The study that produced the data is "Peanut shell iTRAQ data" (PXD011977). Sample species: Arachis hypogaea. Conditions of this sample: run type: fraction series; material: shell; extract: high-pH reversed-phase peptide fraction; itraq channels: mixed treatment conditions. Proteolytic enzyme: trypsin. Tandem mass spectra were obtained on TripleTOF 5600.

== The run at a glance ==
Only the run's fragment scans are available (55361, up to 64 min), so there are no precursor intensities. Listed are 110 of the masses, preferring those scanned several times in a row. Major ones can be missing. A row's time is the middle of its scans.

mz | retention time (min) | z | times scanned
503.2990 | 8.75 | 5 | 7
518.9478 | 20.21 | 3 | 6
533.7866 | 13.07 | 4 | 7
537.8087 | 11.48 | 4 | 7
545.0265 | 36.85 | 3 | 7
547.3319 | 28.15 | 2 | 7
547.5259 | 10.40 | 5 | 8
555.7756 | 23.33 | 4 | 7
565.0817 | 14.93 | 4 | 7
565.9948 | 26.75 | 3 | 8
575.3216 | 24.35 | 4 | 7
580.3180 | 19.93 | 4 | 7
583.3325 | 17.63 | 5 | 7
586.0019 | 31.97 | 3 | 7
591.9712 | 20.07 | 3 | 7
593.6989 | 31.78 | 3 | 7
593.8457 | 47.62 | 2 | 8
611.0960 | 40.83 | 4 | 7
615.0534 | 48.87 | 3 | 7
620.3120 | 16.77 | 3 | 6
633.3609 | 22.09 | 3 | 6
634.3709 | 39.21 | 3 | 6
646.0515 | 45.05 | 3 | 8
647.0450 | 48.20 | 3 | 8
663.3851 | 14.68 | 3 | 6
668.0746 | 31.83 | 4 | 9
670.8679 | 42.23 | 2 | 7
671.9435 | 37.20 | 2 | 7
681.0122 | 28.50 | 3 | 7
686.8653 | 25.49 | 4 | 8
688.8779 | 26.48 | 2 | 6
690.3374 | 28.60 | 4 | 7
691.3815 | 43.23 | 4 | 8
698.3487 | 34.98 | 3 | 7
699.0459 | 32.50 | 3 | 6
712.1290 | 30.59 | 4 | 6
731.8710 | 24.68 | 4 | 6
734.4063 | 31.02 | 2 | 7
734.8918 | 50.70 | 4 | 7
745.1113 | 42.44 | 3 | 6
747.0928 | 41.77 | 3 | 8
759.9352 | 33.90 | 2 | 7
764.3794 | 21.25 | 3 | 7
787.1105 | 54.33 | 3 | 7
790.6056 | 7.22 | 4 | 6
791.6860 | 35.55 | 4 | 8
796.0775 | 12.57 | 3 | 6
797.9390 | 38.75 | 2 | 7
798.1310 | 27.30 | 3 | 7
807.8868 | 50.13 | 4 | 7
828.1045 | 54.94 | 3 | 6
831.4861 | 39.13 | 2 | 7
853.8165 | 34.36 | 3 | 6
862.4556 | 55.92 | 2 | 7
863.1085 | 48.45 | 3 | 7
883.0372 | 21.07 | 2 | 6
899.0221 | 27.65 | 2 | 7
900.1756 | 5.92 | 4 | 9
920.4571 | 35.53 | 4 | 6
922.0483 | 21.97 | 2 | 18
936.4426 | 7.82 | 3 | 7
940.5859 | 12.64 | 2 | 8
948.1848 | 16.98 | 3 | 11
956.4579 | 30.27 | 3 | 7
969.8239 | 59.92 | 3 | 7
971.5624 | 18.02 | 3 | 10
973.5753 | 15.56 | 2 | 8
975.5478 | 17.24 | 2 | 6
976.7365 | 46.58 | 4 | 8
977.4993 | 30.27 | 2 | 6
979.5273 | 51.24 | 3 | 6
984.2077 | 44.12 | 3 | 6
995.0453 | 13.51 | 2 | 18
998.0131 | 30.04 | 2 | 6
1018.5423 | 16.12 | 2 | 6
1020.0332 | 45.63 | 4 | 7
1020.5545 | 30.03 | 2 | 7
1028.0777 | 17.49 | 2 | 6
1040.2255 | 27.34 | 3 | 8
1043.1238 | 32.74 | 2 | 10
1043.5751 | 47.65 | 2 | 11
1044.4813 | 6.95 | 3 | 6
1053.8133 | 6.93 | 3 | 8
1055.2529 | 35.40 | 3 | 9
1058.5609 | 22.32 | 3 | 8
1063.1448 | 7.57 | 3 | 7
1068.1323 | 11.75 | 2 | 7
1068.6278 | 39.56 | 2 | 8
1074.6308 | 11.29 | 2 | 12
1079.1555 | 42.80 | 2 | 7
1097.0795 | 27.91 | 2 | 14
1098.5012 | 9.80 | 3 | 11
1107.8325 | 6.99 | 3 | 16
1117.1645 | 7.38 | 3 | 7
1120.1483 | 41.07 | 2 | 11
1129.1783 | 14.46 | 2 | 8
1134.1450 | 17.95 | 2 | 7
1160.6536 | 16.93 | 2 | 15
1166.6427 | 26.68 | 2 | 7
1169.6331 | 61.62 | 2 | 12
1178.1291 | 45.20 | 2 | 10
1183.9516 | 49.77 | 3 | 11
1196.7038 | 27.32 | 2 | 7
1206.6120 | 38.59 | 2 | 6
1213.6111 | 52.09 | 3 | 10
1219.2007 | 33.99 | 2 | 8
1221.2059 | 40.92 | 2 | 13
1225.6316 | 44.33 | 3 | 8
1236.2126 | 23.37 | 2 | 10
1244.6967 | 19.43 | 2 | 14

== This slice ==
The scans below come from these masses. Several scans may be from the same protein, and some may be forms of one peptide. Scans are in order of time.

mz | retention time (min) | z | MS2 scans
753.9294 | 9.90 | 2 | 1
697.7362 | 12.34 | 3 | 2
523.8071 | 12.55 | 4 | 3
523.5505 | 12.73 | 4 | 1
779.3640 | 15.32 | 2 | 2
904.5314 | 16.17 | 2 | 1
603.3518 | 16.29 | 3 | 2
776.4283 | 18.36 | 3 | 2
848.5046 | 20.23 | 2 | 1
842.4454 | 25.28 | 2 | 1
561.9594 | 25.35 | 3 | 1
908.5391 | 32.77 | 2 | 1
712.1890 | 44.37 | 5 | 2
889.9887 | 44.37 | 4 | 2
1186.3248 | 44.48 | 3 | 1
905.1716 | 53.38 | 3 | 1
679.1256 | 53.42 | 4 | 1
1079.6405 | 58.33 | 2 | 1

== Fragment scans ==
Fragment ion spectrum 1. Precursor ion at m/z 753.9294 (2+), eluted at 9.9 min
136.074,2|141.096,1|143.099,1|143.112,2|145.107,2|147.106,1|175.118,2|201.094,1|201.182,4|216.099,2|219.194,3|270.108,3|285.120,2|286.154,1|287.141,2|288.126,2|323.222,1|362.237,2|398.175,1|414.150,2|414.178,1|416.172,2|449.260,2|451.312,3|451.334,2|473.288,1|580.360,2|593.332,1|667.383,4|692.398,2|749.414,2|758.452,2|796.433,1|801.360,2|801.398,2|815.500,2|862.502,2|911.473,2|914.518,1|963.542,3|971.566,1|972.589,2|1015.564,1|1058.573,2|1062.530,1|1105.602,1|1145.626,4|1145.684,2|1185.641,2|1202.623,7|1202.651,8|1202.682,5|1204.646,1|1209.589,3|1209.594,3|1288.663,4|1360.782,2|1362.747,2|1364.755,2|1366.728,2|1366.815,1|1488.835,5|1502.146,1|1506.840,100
Ranked matches:
* [iTRAQ8plex]-GSSGVGLTAAVQR: strong
From: DNA replication licensing factor MCM7 (Ahy_A06g027112, A0A445CMT0)
Ions assigned: 1145.626 is y12; 963.542 is b8; 175.118 is y1; 692.398 is b5; 362.237 is b1; 449.260 is b2; 749.414 is b6; 758.452 is y7; 862.502 is b7; 971.566 is y10; 1105.602 is b10; 286.154 is y2-NH3; 473.288 is y4

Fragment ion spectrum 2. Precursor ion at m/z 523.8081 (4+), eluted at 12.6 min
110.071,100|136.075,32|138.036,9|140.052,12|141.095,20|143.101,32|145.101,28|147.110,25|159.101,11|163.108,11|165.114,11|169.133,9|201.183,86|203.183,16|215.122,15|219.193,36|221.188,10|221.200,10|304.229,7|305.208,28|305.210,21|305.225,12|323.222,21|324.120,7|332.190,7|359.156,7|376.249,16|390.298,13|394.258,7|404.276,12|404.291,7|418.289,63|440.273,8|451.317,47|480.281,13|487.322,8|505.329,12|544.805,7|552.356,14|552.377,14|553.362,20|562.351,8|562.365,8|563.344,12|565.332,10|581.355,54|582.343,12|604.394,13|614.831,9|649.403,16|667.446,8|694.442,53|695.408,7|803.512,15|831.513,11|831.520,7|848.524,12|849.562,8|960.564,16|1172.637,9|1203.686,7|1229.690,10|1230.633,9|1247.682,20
Ranked matches:
* [iTRAQ8plex]-IYLHQETGPVPTK[iTRAQ8plex] selected as M+1: very strong
From: Major facilitator superfamily (MFS) profile domain-containing protein (Ahy_A07g034925, A0A445CDE8)
Ions assigned: 110.071 is immonium H; 418.289 is b1; 581.355 is b2; 694.442 is b3; 451.317 is y1; 136.075 is immonium Y; 305.210 is whole tag; 553.362 is a2; 649.403 is y3; 552.356 is y2; 390.298 is a1; 480.281 is b5++; 563.344 is b2-H2O; 831.513 is b4; 614.831 is b8-H2O++; 1172.637 is b7-NH3; 544.805 is b6++; 359.156 is int(QET)

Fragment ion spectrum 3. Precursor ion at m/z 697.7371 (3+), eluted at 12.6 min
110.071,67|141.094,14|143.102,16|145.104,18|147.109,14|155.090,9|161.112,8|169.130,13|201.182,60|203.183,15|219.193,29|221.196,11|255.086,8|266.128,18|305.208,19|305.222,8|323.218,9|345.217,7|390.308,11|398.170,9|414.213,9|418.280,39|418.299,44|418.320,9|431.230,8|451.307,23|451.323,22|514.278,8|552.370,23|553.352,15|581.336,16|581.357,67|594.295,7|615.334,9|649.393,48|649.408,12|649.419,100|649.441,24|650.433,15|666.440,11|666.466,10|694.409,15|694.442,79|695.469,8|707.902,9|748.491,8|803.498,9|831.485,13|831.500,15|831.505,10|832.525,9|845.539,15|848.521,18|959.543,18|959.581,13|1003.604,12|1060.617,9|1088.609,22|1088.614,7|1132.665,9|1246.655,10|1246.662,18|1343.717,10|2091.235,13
Ranked matches:
* [iTRAQ8plex]-IYLHQETGPVPTK[iTRAQ8plex]: very strong
From: Major facilitator superfamily (MFS) profile domain-containing protein (Ahy_A07g034925, A0A445CDE8)
Ions assigned: 649.419 is y3; 694.442 is b3; 110.071 is immonium H; 581.357 is b2; 418.299 is b1; 552.370 is y2; 451.323 is y1; 1088.609 is b6; 1246.662 is b8; 959.543 is b5; 845.539 is y5; 1003.604 is y7; 390.308 is a1; 666.440 is a3; 1343.717 is b9; 831.505 is b4; 615.334 is b8-NH3++; 414.213 is int(YLH); 1132.665 is y8; 748.491 is y4

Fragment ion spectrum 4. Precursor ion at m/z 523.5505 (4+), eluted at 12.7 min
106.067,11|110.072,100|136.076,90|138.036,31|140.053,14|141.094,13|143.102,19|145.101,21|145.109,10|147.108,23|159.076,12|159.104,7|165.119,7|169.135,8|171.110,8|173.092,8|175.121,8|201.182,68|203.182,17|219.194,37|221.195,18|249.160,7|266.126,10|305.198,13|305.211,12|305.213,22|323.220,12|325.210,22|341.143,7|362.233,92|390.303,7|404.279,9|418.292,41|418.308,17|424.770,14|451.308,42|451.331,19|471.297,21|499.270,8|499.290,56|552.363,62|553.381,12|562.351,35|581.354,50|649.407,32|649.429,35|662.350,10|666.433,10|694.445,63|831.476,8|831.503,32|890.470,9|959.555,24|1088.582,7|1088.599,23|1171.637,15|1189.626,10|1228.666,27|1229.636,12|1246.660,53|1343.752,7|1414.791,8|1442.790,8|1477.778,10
Same neutral mass as scan 3, at another charge and at about the same time. Recurring here: that scan's b2, b3, b4, b5, b6, b8, y2 and y3.
Ranked matches:
* [iTRAQ8plex]-IYLHQETGPVPTK[iTRAQ8plex]: very strong
From: Major facilitator superfamily (MFS) profile domain-containing protein (Ahy_A07g034925, A0A445CDE8)
Ions assigned: 110.072 is immonium H; 136.076 is immonium Y; 694.445 is b3; 552.363 is y2; 1246.660 is b8; 581.354 is b2; 451.308 is y1; 418.292 is b1; 649.429 is y3; 831.503 is b4; 1228.666 is b8-H2O; 959.555 is b5; 1088.599 is b6; 325.210 is y3++; 1171.637 is b7-H2O; 305.211 is whole tag; 1229.636 is b8-NH3; 159.076 is int(TG); 666.433 is a3; 1189.626 is b7; 1442.790 is b10; 1414.791 is a10; 1343.752 is b9; 390.303 is a1

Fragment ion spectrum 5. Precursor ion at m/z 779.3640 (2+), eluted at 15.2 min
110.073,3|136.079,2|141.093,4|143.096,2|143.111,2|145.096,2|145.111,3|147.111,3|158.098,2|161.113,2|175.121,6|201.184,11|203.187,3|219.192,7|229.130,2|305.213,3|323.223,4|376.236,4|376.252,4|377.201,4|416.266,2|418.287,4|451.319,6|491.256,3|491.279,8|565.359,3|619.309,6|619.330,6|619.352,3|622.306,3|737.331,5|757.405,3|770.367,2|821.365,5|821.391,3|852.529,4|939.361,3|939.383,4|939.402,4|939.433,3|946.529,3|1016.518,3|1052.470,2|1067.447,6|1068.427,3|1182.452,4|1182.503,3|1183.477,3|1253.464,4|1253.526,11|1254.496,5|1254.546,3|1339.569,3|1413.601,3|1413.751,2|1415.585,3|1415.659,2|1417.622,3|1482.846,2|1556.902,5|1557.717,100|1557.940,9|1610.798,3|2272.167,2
Ranked matches:
* [iTRAQ8plex]-ADMDSDLEMAR: very strong
From: DNA replication licensing factor MCM7 (Ahy_A06g027112, A0A445CMT0)
Ions assigned: 1557.717 is parent; 491.279 is b2; 619.330 is y5; 1067.447 is y9; 175.121 is y1; 737.331 is b4; 377.201 is y3; 376.252 is b1; 939.402 is b6; 622.306 is b3; 305.213 is whole tag; 821.391 is y7; 770.367 is parent-H2O++; 1052.470 is b7; 229.130 is y2-NH3

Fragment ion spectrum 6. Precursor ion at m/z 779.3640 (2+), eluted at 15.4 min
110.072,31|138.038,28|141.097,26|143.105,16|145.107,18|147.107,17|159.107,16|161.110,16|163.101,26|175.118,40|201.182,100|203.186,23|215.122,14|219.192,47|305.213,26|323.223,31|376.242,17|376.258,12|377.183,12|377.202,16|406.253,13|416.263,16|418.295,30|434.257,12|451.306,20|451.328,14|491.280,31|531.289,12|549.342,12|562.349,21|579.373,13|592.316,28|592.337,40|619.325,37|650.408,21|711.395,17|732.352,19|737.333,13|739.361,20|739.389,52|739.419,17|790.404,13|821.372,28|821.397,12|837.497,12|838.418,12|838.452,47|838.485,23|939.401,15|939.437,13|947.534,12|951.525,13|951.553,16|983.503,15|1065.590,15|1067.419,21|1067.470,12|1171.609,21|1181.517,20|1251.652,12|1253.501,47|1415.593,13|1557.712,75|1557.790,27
Same precursor as scan 5 and at about the same time. Shared peaks include scan 5's b2, b4, b6, y1, y3, y5, y7 and y9.
Ranked matches:
* [iTRAQ8plex]-ADMDSDLEMAR: strong
From: DNA replication licensing factor MCM7 (Ahy_A06g027112, A0A445CMT0)
Ions assigned: 1557.712 is parent; 175.118 is y1; 619.325 is y5; 491.280 is b2; 821.372 is y7; 305.213 is whole tag; 1181.517 is b8; 377.202 is y3; 939.401 is b6; 737.333 is b4; 1067.470 is y9

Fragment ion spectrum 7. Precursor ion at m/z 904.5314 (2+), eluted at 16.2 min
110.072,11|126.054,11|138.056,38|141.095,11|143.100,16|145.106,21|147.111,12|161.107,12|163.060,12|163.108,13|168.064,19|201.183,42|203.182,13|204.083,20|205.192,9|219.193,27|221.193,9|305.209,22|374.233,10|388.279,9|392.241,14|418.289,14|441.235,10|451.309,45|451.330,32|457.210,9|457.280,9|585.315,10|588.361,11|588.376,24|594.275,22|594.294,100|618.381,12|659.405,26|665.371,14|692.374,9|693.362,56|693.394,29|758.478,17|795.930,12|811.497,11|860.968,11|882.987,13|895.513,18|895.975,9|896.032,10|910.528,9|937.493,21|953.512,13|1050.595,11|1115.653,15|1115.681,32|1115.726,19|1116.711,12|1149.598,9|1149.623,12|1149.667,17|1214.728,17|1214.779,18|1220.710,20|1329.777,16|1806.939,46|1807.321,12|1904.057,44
Ranked matches:
* [iTRAQ8plex]-SSDVPFIVAHK[iTRAQ8plex]: very strong
From: Translocon-associated protein subunit beta (Ahy_A06g029562, A0A445CTT8)
Ions assigned: 594.294 is b3; 693.362 is b4; 451.309 is y1; 1115.681 is y7; 659.405 is y3; 588.376 is y2; 305.209 is whole tag; 937.493 is b6; 895.513 is parent-H2O++; 1214.779 is y8; 1149.667 is b8; 758.478 is y4; 1329.777 is y9; 392.241 is b1; 665.371 is a4; 1050.595 is b7; 110.072 is immonium H; 896.032 is parent-NH3++; 457.280 is int(VPFI)

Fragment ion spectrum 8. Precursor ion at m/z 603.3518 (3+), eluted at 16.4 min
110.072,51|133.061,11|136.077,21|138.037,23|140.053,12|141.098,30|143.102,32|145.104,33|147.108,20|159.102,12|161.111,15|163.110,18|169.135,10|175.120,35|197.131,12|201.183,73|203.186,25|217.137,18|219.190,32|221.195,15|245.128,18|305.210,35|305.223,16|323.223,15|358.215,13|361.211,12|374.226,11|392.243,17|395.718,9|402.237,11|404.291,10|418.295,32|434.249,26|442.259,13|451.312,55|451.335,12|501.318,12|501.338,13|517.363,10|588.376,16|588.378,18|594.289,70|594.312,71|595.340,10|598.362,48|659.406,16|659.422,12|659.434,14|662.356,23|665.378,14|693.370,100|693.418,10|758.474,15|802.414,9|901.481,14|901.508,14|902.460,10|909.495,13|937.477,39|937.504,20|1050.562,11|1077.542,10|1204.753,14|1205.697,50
Same neutral mass as scan 7, at another charge and at about the same time. The peaks in common include scan 7's b1, b4, b6, y1, y2 and y4.
Ranked matches:
* [iTRAQ8plex]-SSDVPFIVAHK[iTRAQ8plex]: very strong
From: Translocon-associated protein subunit beta (Ahy_A06g029562, A0A445CTT8)
Ions assigned: 693.370 is b4; 594.312 is b3; 451.312 is y1; 110.072 is immonium H; 305.210 is whole tag; 937.504 is b6; 588.378 is y2; 392.243 is b1; 758.474 is y4; 665.378 is a4; 909.495 is a6; 501.318 is y6-NH3++; 659.422 is y3; 1050.562 is b7

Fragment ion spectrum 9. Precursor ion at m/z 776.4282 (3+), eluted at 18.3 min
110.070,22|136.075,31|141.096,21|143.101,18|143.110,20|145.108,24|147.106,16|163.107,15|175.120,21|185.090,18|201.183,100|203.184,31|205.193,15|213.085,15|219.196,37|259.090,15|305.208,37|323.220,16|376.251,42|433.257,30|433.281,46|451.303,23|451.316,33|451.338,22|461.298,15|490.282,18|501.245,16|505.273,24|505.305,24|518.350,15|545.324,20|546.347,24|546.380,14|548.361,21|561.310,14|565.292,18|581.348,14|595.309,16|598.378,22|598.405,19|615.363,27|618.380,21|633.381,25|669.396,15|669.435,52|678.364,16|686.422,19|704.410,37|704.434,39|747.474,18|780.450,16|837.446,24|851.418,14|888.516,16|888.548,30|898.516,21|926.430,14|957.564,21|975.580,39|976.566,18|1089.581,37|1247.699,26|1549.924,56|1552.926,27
Ranked matches:
* [iTRAQ8plex]-QISAAISPDQNTQAFK[iTRAQ8plex]: very strong
From: Protein LIKE COV (Ahy_A05g023177, A0A445D2K3)
Ions assigned: 669.435 is y3; 975.580 is b7; 704.434 is b4; 451.316 is y1; 888.548 is b6; 633.381 is b3; 546.347 is b2; 598.378 is y2; 898.516 is y5; 957.564 is b7-H2O; 686.422 is b4-H2O; 780.450 is y4-NH3; 518.350 is a2

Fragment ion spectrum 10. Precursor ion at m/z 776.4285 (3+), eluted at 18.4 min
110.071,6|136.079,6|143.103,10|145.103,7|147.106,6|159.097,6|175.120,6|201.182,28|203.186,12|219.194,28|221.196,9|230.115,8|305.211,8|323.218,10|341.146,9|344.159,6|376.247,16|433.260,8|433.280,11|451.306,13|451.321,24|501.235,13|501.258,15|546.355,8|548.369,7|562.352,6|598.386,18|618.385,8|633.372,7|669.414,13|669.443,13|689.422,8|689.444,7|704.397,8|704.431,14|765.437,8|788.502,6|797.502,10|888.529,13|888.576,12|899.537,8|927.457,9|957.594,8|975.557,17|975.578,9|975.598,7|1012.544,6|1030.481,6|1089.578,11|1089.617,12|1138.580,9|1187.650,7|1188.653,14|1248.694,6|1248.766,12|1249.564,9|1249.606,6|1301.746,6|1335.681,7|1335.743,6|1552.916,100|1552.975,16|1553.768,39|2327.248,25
The same precursor as scan 9 and at about the same time. The peaks in common include scan 9's b2, b4, b6, b7, y1 and y2.
Ranked matches:
* [iTRAQ8plex]-QISAAISPDQNTQAFK[iTRAQ8plex]: strong
From: Protein LIKE COV (Ahy_A05g023177, A0A445D2K3)
Ions assigned: 451.321 is y1; 598.386 is y2; 704.431 is b4; 888.529 is b6; 669.414 is y3; 975.578 is b7; 546.355 is b2; 305.211 is whole tag; 1187.650 is b9; 1335.681 is y9-NH3

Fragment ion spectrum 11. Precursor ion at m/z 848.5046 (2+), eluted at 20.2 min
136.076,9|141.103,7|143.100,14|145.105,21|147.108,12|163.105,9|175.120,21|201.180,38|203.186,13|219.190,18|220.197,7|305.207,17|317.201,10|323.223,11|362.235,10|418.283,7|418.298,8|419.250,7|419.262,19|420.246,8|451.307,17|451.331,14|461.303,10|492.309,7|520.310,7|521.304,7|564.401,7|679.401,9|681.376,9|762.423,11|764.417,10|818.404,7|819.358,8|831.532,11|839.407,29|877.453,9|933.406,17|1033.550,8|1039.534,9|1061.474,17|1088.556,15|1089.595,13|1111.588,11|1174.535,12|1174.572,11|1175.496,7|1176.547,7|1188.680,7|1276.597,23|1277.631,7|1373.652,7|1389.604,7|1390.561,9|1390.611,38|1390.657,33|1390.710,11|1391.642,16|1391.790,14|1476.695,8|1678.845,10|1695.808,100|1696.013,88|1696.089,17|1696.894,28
Ranked matches:
* [iTRAQ8plex]-GVFAGEPAVIK[iTRAQ8plex]: strong
From: Translocon-associated protein subunit beta (Ahy_A06g029562, A0A445CTT8)
Ions assigned: 1696.013 is parent; 362.235 is b1; 461.303 is b2; 679.401 is b4; 1033.550 is b8; 564.401 is y2

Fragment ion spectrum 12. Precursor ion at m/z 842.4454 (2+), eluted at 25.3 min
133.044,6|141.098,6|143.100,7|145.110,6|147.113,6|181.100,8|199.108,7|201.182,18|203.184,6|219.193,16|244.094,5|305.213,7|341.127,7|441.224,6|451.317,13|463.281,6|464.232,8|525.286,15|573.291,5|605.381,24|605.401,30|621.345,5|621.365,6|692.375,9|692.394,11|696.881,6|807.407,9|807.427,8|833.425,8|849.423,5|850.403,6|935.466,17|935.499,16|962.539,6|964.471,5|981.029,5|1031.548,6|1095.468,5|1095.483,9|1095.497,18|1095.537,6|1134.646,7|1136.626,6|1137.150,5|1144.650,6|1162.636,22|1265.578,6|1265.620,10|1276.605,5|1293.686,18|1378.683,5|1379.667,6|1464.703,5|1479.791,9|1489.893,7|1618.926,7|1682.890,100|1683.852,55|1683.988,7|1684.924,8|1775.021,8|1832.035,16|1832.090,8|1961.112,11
Ranked matches:
* [iTRAQ8plex]-REPFQSLMVSGE: strong
From: Diacylglycerol kinase (Ahy_A01g001458, A0A445ENR6)
Ions assigned: 1683.852 is parent; 1162.636 is b7; 1293.686 is b8; 525.286 is b6++; 1479.791 is b10; 833.425 is parent-H2O++; 1134.646 is a7; 305.213 is whole tag; 1144.650 is b7-H2O; 696.881 is b9++; 962.539 is b5; 1031.548 is b6-H2O; 850.403 is y8

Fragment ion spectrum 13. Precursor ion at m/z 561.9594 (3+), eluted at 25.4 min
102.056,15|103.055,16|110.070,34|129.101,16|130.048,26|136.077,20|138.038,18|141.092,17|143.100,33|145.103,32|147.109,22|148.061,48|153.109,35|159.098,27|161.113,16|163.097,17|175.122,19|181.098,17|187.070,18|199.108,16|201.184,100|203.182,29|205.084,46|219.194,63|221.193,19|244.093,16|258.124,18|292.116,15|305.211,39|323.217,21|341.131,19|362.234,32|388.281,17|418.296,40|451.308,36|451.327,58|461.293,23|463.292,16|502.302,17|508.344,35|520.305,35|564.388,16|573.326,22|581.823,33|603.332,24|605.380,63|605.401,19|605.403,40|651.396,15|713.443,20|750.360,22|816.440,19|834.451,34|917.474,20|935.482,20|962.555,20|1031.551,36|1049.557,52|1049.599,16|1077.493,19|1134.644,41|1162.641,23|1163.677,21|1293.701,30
The same neutral mass as scan 12, in a different charge state and at about the same time. Recurring here: that scan's b5, b7 and b8.
Ranked matches:
* [iTRAQ8plex]-REPFQSLMVSGE: very strong
From: Diacylglycerol kinase (Ahy_A01g001458, A0A445ENR6)
Ions assigned: 1049.557 is b6; 148.061 is y1; 205.084 is y2; 1031.551 is b6-H2O; 581.823 is b7++; 1293.701 is b8; 130.048 is y1-H2O; 1162.641 is b7; 573.326 is b2-NH3; 962.555 is b5; 1077.493 is y10-NH3; 187.070 is y2-H2O; 292.116 is y3; 102.056 is immonium E

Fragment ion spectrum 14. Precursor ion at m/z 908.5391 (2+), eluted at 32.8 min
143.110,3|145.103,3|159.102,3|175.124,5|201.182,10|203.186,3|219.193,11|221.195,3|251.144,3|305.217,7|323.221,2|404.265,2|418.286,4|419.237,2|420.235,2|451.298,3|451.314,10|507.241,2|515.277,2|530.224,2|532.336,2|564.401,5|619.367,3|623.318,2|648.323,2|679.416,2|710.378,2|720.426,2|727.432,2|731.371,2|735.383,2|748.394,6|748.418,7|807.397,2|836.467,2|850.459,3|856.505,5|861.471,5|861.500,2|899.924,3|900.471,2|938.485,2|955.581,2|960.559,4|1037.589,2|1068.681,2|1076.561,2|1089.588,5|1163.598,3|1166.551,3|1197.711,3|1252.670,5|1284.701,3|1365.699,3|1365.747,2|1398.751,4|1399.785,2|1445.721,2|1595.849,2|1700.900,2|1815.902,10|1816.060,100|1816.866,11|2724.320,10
Ranked matches:
* [iTRAQ8plex]-LGGSEIVEYLK[iTRAQ8plex]: very strong
From: Mg-protoporphyrin IX chelatase (Ahy_A03g011472, A0A445DQT9)
Ions assigned: 1816.060 is parent; 451.314 is y1; 748.418 is b5; 1252.670 is b9; 856.505 is y4; 1089.588 is b8; 564.401 is y2; 1398.751 is y10; 960.559 is b7; 619.367 is b4; 1197.711 is y7; 861.500 is b6; 532.336 is b3; 1365.747 is b10; 1068.681 is y6; 955.581 is y5

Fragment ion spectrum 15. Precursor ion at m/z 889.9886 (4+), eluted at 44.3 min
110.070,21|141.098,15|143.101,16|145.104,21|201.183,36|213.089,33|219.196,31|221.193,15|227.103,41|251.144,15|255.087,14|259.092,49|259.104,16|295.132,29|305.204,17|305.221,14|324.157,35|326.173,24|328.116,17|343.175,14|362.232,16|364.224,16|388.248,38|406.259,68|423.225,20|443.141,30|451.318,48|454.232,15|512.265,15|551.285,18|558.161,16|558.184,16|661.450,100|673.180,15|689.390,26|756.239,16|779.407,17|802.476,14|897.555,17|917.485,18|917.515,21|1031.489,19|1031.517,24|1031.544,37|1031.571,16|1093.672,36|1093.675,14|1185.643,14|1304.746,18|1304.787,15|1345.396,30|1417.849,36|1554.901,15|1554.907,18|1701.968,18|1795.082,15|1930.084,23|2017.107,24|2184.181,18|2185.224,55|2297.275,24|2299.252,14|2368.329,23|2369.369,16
Ranked matches:
* [iTRAQ8plex]-TPWIDNPEFEDDPDLYVLK[iTRAQ8plex]PIK[iTRAQ8plex]: strong
From: Calreticulin (Ahy_B04g073638, A0A444ZR01)
Ions assigned: 661.450 is y3; 406.259 is b1; 451.318 is y1; 1031.544 is b6; 443.141 is int(DDPD); 689.390 is b3; 328.116 is int(DDP); 802.476 is b4

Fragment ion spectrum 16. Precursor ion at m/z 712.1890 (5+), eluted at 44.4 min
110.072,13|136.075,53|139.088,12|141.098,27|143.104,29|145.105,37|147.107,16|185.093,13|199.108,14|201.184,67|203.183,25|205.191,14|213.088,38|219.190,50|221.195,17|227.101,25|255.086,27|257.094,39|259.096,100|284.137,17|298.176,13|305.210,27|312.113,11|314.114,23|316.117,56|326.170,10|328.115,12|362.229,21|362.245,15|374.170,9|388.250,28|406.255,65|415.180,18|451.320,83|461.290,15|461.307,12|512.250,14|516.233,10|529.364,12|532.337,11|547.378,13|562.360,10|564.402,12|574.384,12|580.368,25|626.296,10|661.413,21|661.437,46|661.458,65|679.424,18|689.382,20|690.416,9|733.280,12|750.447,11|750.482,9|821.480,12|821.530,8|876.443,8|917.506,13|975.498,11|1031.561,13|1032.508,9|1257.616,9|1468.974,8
The same neutral mass as scan 15, at another charge and at about the same time. Shared peaks include that scan's b1, b3, b6, y1 and y3.
Ranked matches:
* [iTRAQ8plex]-TPWIDNPEFEDDPDLYVLK[iTRAQ8plex]PIK[iTRAQ8plex]: strong
From: Calreticulin (Ahy_B04g073638, A0A444ZR01)
Ions assigned: 451.320 is y1; 406.255 is b1; 661.458 is y3; 136.075 is immonium Y; 689.382 is b3; 512.250 is int(PWID); 917.506 is b5; 1031.561 is b6; 547.378 is y4++; 328.115 is int(DDP); 564.402 is y2; 326.170 is int(PDL); 626.296 is int(PWIDN); 374.170 is int(PEF); 1468.974 is y7

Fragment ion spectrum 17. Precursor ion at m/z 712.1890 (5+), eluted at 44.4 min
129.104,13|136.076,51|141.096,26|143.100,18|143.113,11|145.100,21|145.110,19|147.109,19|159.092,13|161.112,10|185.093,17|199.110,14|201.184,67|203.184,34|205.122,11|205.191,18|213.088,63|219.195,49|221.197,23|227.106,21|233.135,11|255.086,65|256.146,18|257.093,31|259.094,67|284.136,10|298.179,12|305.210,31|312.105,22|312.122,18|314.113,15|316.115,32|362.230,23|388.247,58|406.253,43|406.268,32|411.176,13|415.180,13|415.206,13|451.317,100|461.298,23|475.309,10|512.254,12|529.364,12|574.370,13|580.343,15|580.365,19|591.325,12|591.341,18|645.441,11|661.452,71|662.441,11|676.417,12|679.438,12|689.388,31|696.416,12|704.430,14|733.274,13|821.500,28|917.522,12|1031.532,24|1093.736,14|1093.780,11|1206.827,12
Same precursor as scan 16 and at about the same time. Shared peaks include that scan's b3, y1 and y3.
Ranked matches:
* [iTRAQ8plex]-TPWIDNPEFEDDPDLYVLK[iTRAQ8plex]PIK[iTRAQ8plex]: strong
From: Calreticulin (Ahy_B04g073638, A0A444ZR01)
Ions assigned: 451.317 is y1; 661.452 is y3; 136.076 is immonium Y; 406.268 is b1; 689.388 is b3; 305.210 is whole tag; 1031.532 is b6; 1093.736 is y4; 159.092 is immonium W; 1206.827 is y5; 475.309 is a2

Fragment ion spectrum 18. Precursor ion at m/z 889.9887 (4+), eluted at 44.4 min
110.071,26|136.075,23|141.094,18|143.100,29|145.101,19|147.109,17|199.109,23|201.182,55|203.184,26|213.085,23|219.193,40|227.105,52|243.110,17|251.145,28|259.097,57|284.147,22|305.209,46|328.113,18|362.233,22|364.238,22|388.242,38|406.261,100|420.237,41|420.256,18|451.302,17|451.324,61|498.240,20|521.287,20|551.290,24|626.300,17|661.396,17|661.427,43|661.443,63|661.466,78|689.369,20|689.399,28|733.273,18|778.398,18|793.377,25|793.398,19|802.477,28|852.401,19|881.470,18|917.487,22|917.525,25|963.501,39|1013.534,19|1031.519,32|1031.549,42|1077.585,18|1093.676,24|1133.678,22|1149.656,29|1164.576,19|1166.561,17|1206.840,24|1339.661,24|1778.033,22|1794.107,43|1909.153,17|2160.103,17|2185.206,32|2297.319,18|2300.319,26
The same precursor as scan 15 and at about the same time. Shared peaks include scan 15's b1, b3, b4, b6 and y1.
Ranked matches:
* [iTRAQ8plex]-TPWIDNPEFEDDPDLYVLK[iTRAQ8plex]PIK[iTRAQ8plex]: very strong
From: Calreticulin (Ahy_B04g073638, A0A444ZR01)
Ions assigned: 406.261 is b1; 661.466 is y3; 451.324 is y1; 1794.107 is y10; 1031.549 is b6; 689.399 is b3; 802.477 is b4; 2300.319 is y14; 1206.840 is y5; 136.075 is immonium Y; 917.487 is b5; 1013.534 is b6-H2O; 328.113 is int(DDP); 733.273 is int(PEFEDD); 1909.153 is y11; 661.396 is a3

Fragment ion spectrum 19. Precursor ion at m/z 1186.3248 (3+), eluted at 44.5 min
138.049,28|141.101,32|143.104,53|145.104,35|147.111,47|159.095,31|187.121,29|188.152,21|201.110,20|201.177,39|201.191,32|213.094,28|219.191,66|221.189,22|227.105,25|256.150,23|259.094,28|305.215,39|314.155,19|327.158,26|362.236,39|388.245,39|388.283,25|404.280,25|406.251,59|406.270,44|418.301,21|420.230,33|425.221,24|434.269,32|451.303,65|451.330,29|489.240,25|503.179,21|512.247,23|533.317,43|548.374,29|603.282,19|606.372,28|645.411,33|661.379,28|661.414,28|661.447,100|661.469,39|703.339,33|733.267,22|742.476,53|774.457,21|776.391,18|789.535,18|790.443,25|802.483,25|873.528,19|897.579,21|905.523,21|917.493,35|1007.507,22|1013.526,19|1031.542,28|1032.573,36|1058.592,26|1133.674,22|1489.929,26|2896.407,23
The same neutral mass as scan 18, in a different charge state and at about the same time. Recurring here: scan 18's b4, b5 and b6.
Ranked matches:
* [iTRAQ8plex]-TPWIDNPEFEDDPDLYVLK[iTRAQ8plex]PIK[iTRAQ8plex]: weak
From: Calreticulin (Ahy_B04g073638, A0A444ZR01), if the peptide is right
Ions assigned: 661.447 is y3; 917.493 is b5; 1031.542 is b6; 802.483 is b4; 897.579 is y10++; 1013.526 is b6-H2O

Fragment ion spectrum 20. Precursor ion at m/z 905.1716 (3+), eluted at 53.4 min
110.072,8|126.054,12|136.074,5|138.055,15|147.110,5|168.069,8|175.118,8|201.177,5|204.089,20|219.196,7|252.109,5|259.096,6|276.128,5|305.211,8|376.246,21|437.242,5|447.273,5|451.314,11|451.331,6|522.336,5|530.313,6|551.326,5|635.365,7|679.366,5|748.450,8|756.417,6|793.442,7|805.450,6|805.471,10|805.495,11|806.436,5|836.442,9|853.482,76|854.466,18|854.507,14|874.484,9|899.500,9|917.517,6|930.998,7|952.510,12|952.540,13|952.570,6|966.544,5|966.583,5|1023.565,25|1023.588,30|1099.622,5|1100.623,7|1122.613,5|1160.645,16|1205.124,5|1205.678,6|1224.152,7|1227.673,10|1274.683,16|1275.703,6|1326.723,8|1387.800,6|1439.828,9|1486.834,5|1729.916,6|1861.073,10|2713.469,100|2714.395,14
Ranked matches:
* [iTRAQ8plex]-AASTIGFFQVINHGIPPELLER: very strong
From: Fe2OG dioxygenase domain-containing protein (Ahy_B01g051964, A0A445ANF3)
Ions assigned: 853.482 is y7; 1023.588 is y9; 376.246 is b1; 1274.683 is y11; 1160.645 is y10; 952.540 is b7; 805.471 is b6; 1227.673 is b9; 874.484 is b14++; 836.442 is y7-NH3; 1439.828 is b11; 899.500 is parent-NH3+++; 175.118 is y1; 748.450 is b5; 305.211 is whole tag; 1326.723 is b10; 110.072 is immonium H; 635.365 is b4; 1729.916 is b14-H2O; 756.417 is y6; 1205.678 is b20++; 679.366 is int(PPELLE); 1486.834 is y13; 1099.622 is b8; 252.109 is int(NH); 437.242 is int(IPPE); 966.544 is y8

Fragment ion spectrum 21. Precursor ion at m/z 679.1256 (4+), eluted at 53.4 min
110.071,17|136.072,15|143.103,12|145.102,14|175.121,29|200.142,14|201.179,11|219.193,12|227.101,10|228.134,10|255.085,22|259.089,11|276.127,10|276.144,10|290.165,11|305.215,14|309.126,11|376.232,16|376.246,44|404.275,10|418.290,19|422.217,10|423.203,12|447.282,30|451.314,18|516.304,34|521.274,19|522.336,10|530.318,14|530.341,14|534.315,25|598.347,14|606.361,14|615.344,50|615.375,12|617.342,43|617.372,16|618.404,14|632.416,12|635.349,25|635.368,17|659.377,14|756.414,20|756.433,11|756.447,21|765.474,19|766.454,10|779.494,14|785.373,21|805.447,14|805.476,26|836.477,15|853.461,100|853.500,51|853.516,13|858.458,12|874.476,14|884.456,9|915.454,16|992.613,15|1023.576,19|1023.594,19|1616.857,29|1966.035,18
Same neutral mass as scan 20, at another charge and at about the same time. Recurring here: that scan's b1, b4, b6, b14++, y1, y6 and y9.
Ranked matches:
* [iTRAQ8plex]-AASTIGFFQVINHGIPPELLER: very strong
From: Fe2OG dioxygenase domain-containing protein (Ahy_B01g051964, A0A445ANF3)
Ions assigned: 853.461 is y7; 376.246 is b1; 516.304 is b3-H2O; 447.282 is b2; 175.121 is y1; 805.476 is b6; 534.315 is b3; 756.414 is y20+++; 1023.576 is y9; 1966.035 is y17; 635.368 is b4; 110.071 is immonium H; 305.215 is whole tag; 659.377 is y5; 874.476 is b14++; 423.203 is int(FFQ); 756.433 is y6; 422.217 is int(INHG)

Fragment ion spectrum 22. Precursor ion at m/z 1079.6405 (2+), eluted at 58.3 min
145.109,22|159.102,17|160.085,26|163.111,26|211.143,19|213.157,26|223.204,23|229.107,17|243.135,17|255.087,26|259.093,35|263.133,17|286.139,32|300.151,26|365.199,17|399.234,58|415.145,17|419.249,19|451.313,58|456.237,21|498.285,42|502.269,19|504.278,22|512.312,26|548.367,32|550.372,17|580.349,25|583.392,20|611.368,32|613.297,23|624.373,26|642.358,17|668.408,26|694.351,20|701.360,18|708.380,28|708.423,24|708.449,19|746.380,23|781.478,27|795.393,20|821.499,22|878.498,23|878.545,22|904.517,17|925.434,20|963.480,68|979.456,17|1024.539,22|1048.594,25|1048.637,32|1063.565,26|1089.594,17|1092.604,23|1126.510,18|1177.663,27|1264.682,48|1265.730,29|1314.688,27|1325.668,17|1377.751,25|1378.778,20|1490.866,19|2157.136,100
Ranked matches:
* VGELVIGLLSEGLGLGAEK[iTRAQ8plex]: very strong
From: Fe2OG dioxygenase domain-containing protein (Ahy_B01g051964, A0A445ANF3)
Ions assigned: 451.313 is y1; 1264.682 is y10; 498.285 is b5; 611.368 is b6; 286.139 is b3; 1048.637 is y8; 1177.663 is y9; 781.478 is b8; 668.408 is b7; 580.349 is y2; 708.423 is y4; 1092.604 is b11-H2O; 821.499 is y5; 1490.866 is y12

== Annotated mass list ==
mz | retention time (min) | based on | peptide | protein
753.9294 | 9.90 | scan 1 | [iTRAQ8plex]-GSSGVGLTAAVQR | DNA replication licensing factor MCM7 (A0A445CMT0)
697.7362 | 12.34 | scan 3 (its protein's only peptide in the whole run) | [iTRAQ8plex]-IYLHQETGPVPTK[iTRAQ8plex] | Major facilitator superfamily (MFS) profile domain-containing protein (A0A445CDE8) (rests on one peptide)
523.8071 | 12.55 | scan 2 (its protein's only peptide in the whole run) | [iTRAQ8plex]-IYLHQETGPVPTK[iTRAQ8plex] selected as M+1 | Major facilitator superfamily (MFS) profile domain-containing protein (A0A445CDE8) (rests on one peptide)
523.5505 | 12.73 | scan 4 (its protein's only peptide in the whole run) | [iTRAQ8plex]-IYLHQETGPVPTK[iTRAQ8plex] | Major facilitator superfamily (MFS) profile domain-containing protein (A0A445CDE8) (rests on one peptide)
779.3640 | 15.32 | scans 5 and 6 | [iTRAQ8plex]-ADMDSDLEMAR | DNA replication licensing factor MCM7 (A0A445CMT0)
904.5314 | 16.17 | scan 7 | [iTRAQ8plex]-SSDVPFIVAHK[iTRAQ8plex] | Translocon-associated protein subunit beta (A0A445CTT8)
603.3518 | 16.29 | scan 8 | [iTRAQ8plex]-SSDVPFIVAHK[iTRAQ8plex] | Translocon-associated protein subunit beta (A0A445CTT8)
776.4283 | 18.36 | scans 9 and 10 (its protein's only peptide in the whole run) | [iTRAQ8plex]-QISAAISPDQNTQAFK[iTRAQ8plex] | Protein LIKE COV (A0A445D2K3) (rests on one peptide)
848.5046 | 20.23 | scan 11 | [iTRAQ8plex]-GVFAGEPAVIK[iTRAQ8plex] | Translocon-associated protein subunit beta (A0A445CTT8)
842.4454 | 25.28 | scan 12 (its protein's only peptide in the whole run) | [iTRAQ8plex]-REPFQSLMVSGE | Diacylglycerol kinase (A0A445ENR6) (rests on one peptide)
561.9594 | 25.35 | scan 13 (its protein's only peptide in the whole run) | [iTRAQ8plex]-REPFQSLMVSGE | Diacylglycerol kinase (A0A445ENR6) (rests on one peptide)
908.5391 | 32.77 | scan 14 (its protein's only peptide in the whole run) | [iTRAQ8plex]-LGGSEIVEYLK[iTRAQ8plex] | Mg-protoporphyrin IX chelatase (A0A445DQT9) (rests on one peptide)
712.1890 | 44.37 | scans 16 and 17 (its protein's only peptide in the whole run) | [iTRAQ8plex]-TPWIDNPEFEDDPDLYVLK[iTRAQ8plex]PIK[iTRAQ8plex] | Calreticulin (A0A444ZR01) (rests on one peptide)
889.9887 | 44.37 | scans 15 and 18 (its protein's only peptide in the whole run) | [iTRAQ8plex]-TPWIDNPEFEDDPDLYVLK[iTRAQ8plex]PIK[iTRAQ8plex] | Calreticulin (A0A444ZR01) (rests on one peptide)
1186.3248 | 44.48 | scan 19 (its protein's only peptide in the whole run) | [iTRAQ8plex]-TPWIDNPEFEDDPDLYVLK[iTRAQ8plex]PIK[iTRAQ8plex] (uncertain) | Calreticulin (A0A444ZR01), if the peptide is right (rests on one peptide)
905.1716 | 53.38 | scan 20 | [iTRAQ8plex]-AASTIGFFQVINHGIPPELLER | Fe2OG dioxygenase domain-containing protein (A0A445ANF3)
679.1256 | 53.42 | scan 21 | [iTRAQ8plex]-AASTIGFFQVINHGIPPELLER | Fe2OG dioxygenase domain-containing protein (A0A445ANF3)
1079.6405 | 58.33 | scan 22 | VGELVIGLLSEGLGLGAEK[iTRAQ8plex] | Fe2OG dioxygenase domain-containing protein (A0A445ANF3)

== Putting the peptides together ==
- Scans 1, 5 and 6: 2 peptides of DNA replication licensing factor MCM7 (Ahy_A06g027112, A0A445CMT0). These scans cover residues 998-1010 and 1115-1125 of its 1312 residues.
- Scans 7, 8 and 11: 2 peptides of Translocon-associated protein subunit beta (Ahy_A06g029562, A0A445CTT8). These scans cover residues 26-36 and 111-121 of its 195 residues.
- Scans 20, 21 and 22: 2 peptides of Fe2OG dioxygenase domain-containing protein (Ahy_B01g051964, A0A445ANF3). These scans cover residues 118-139 and 219-237 of its 584 residues.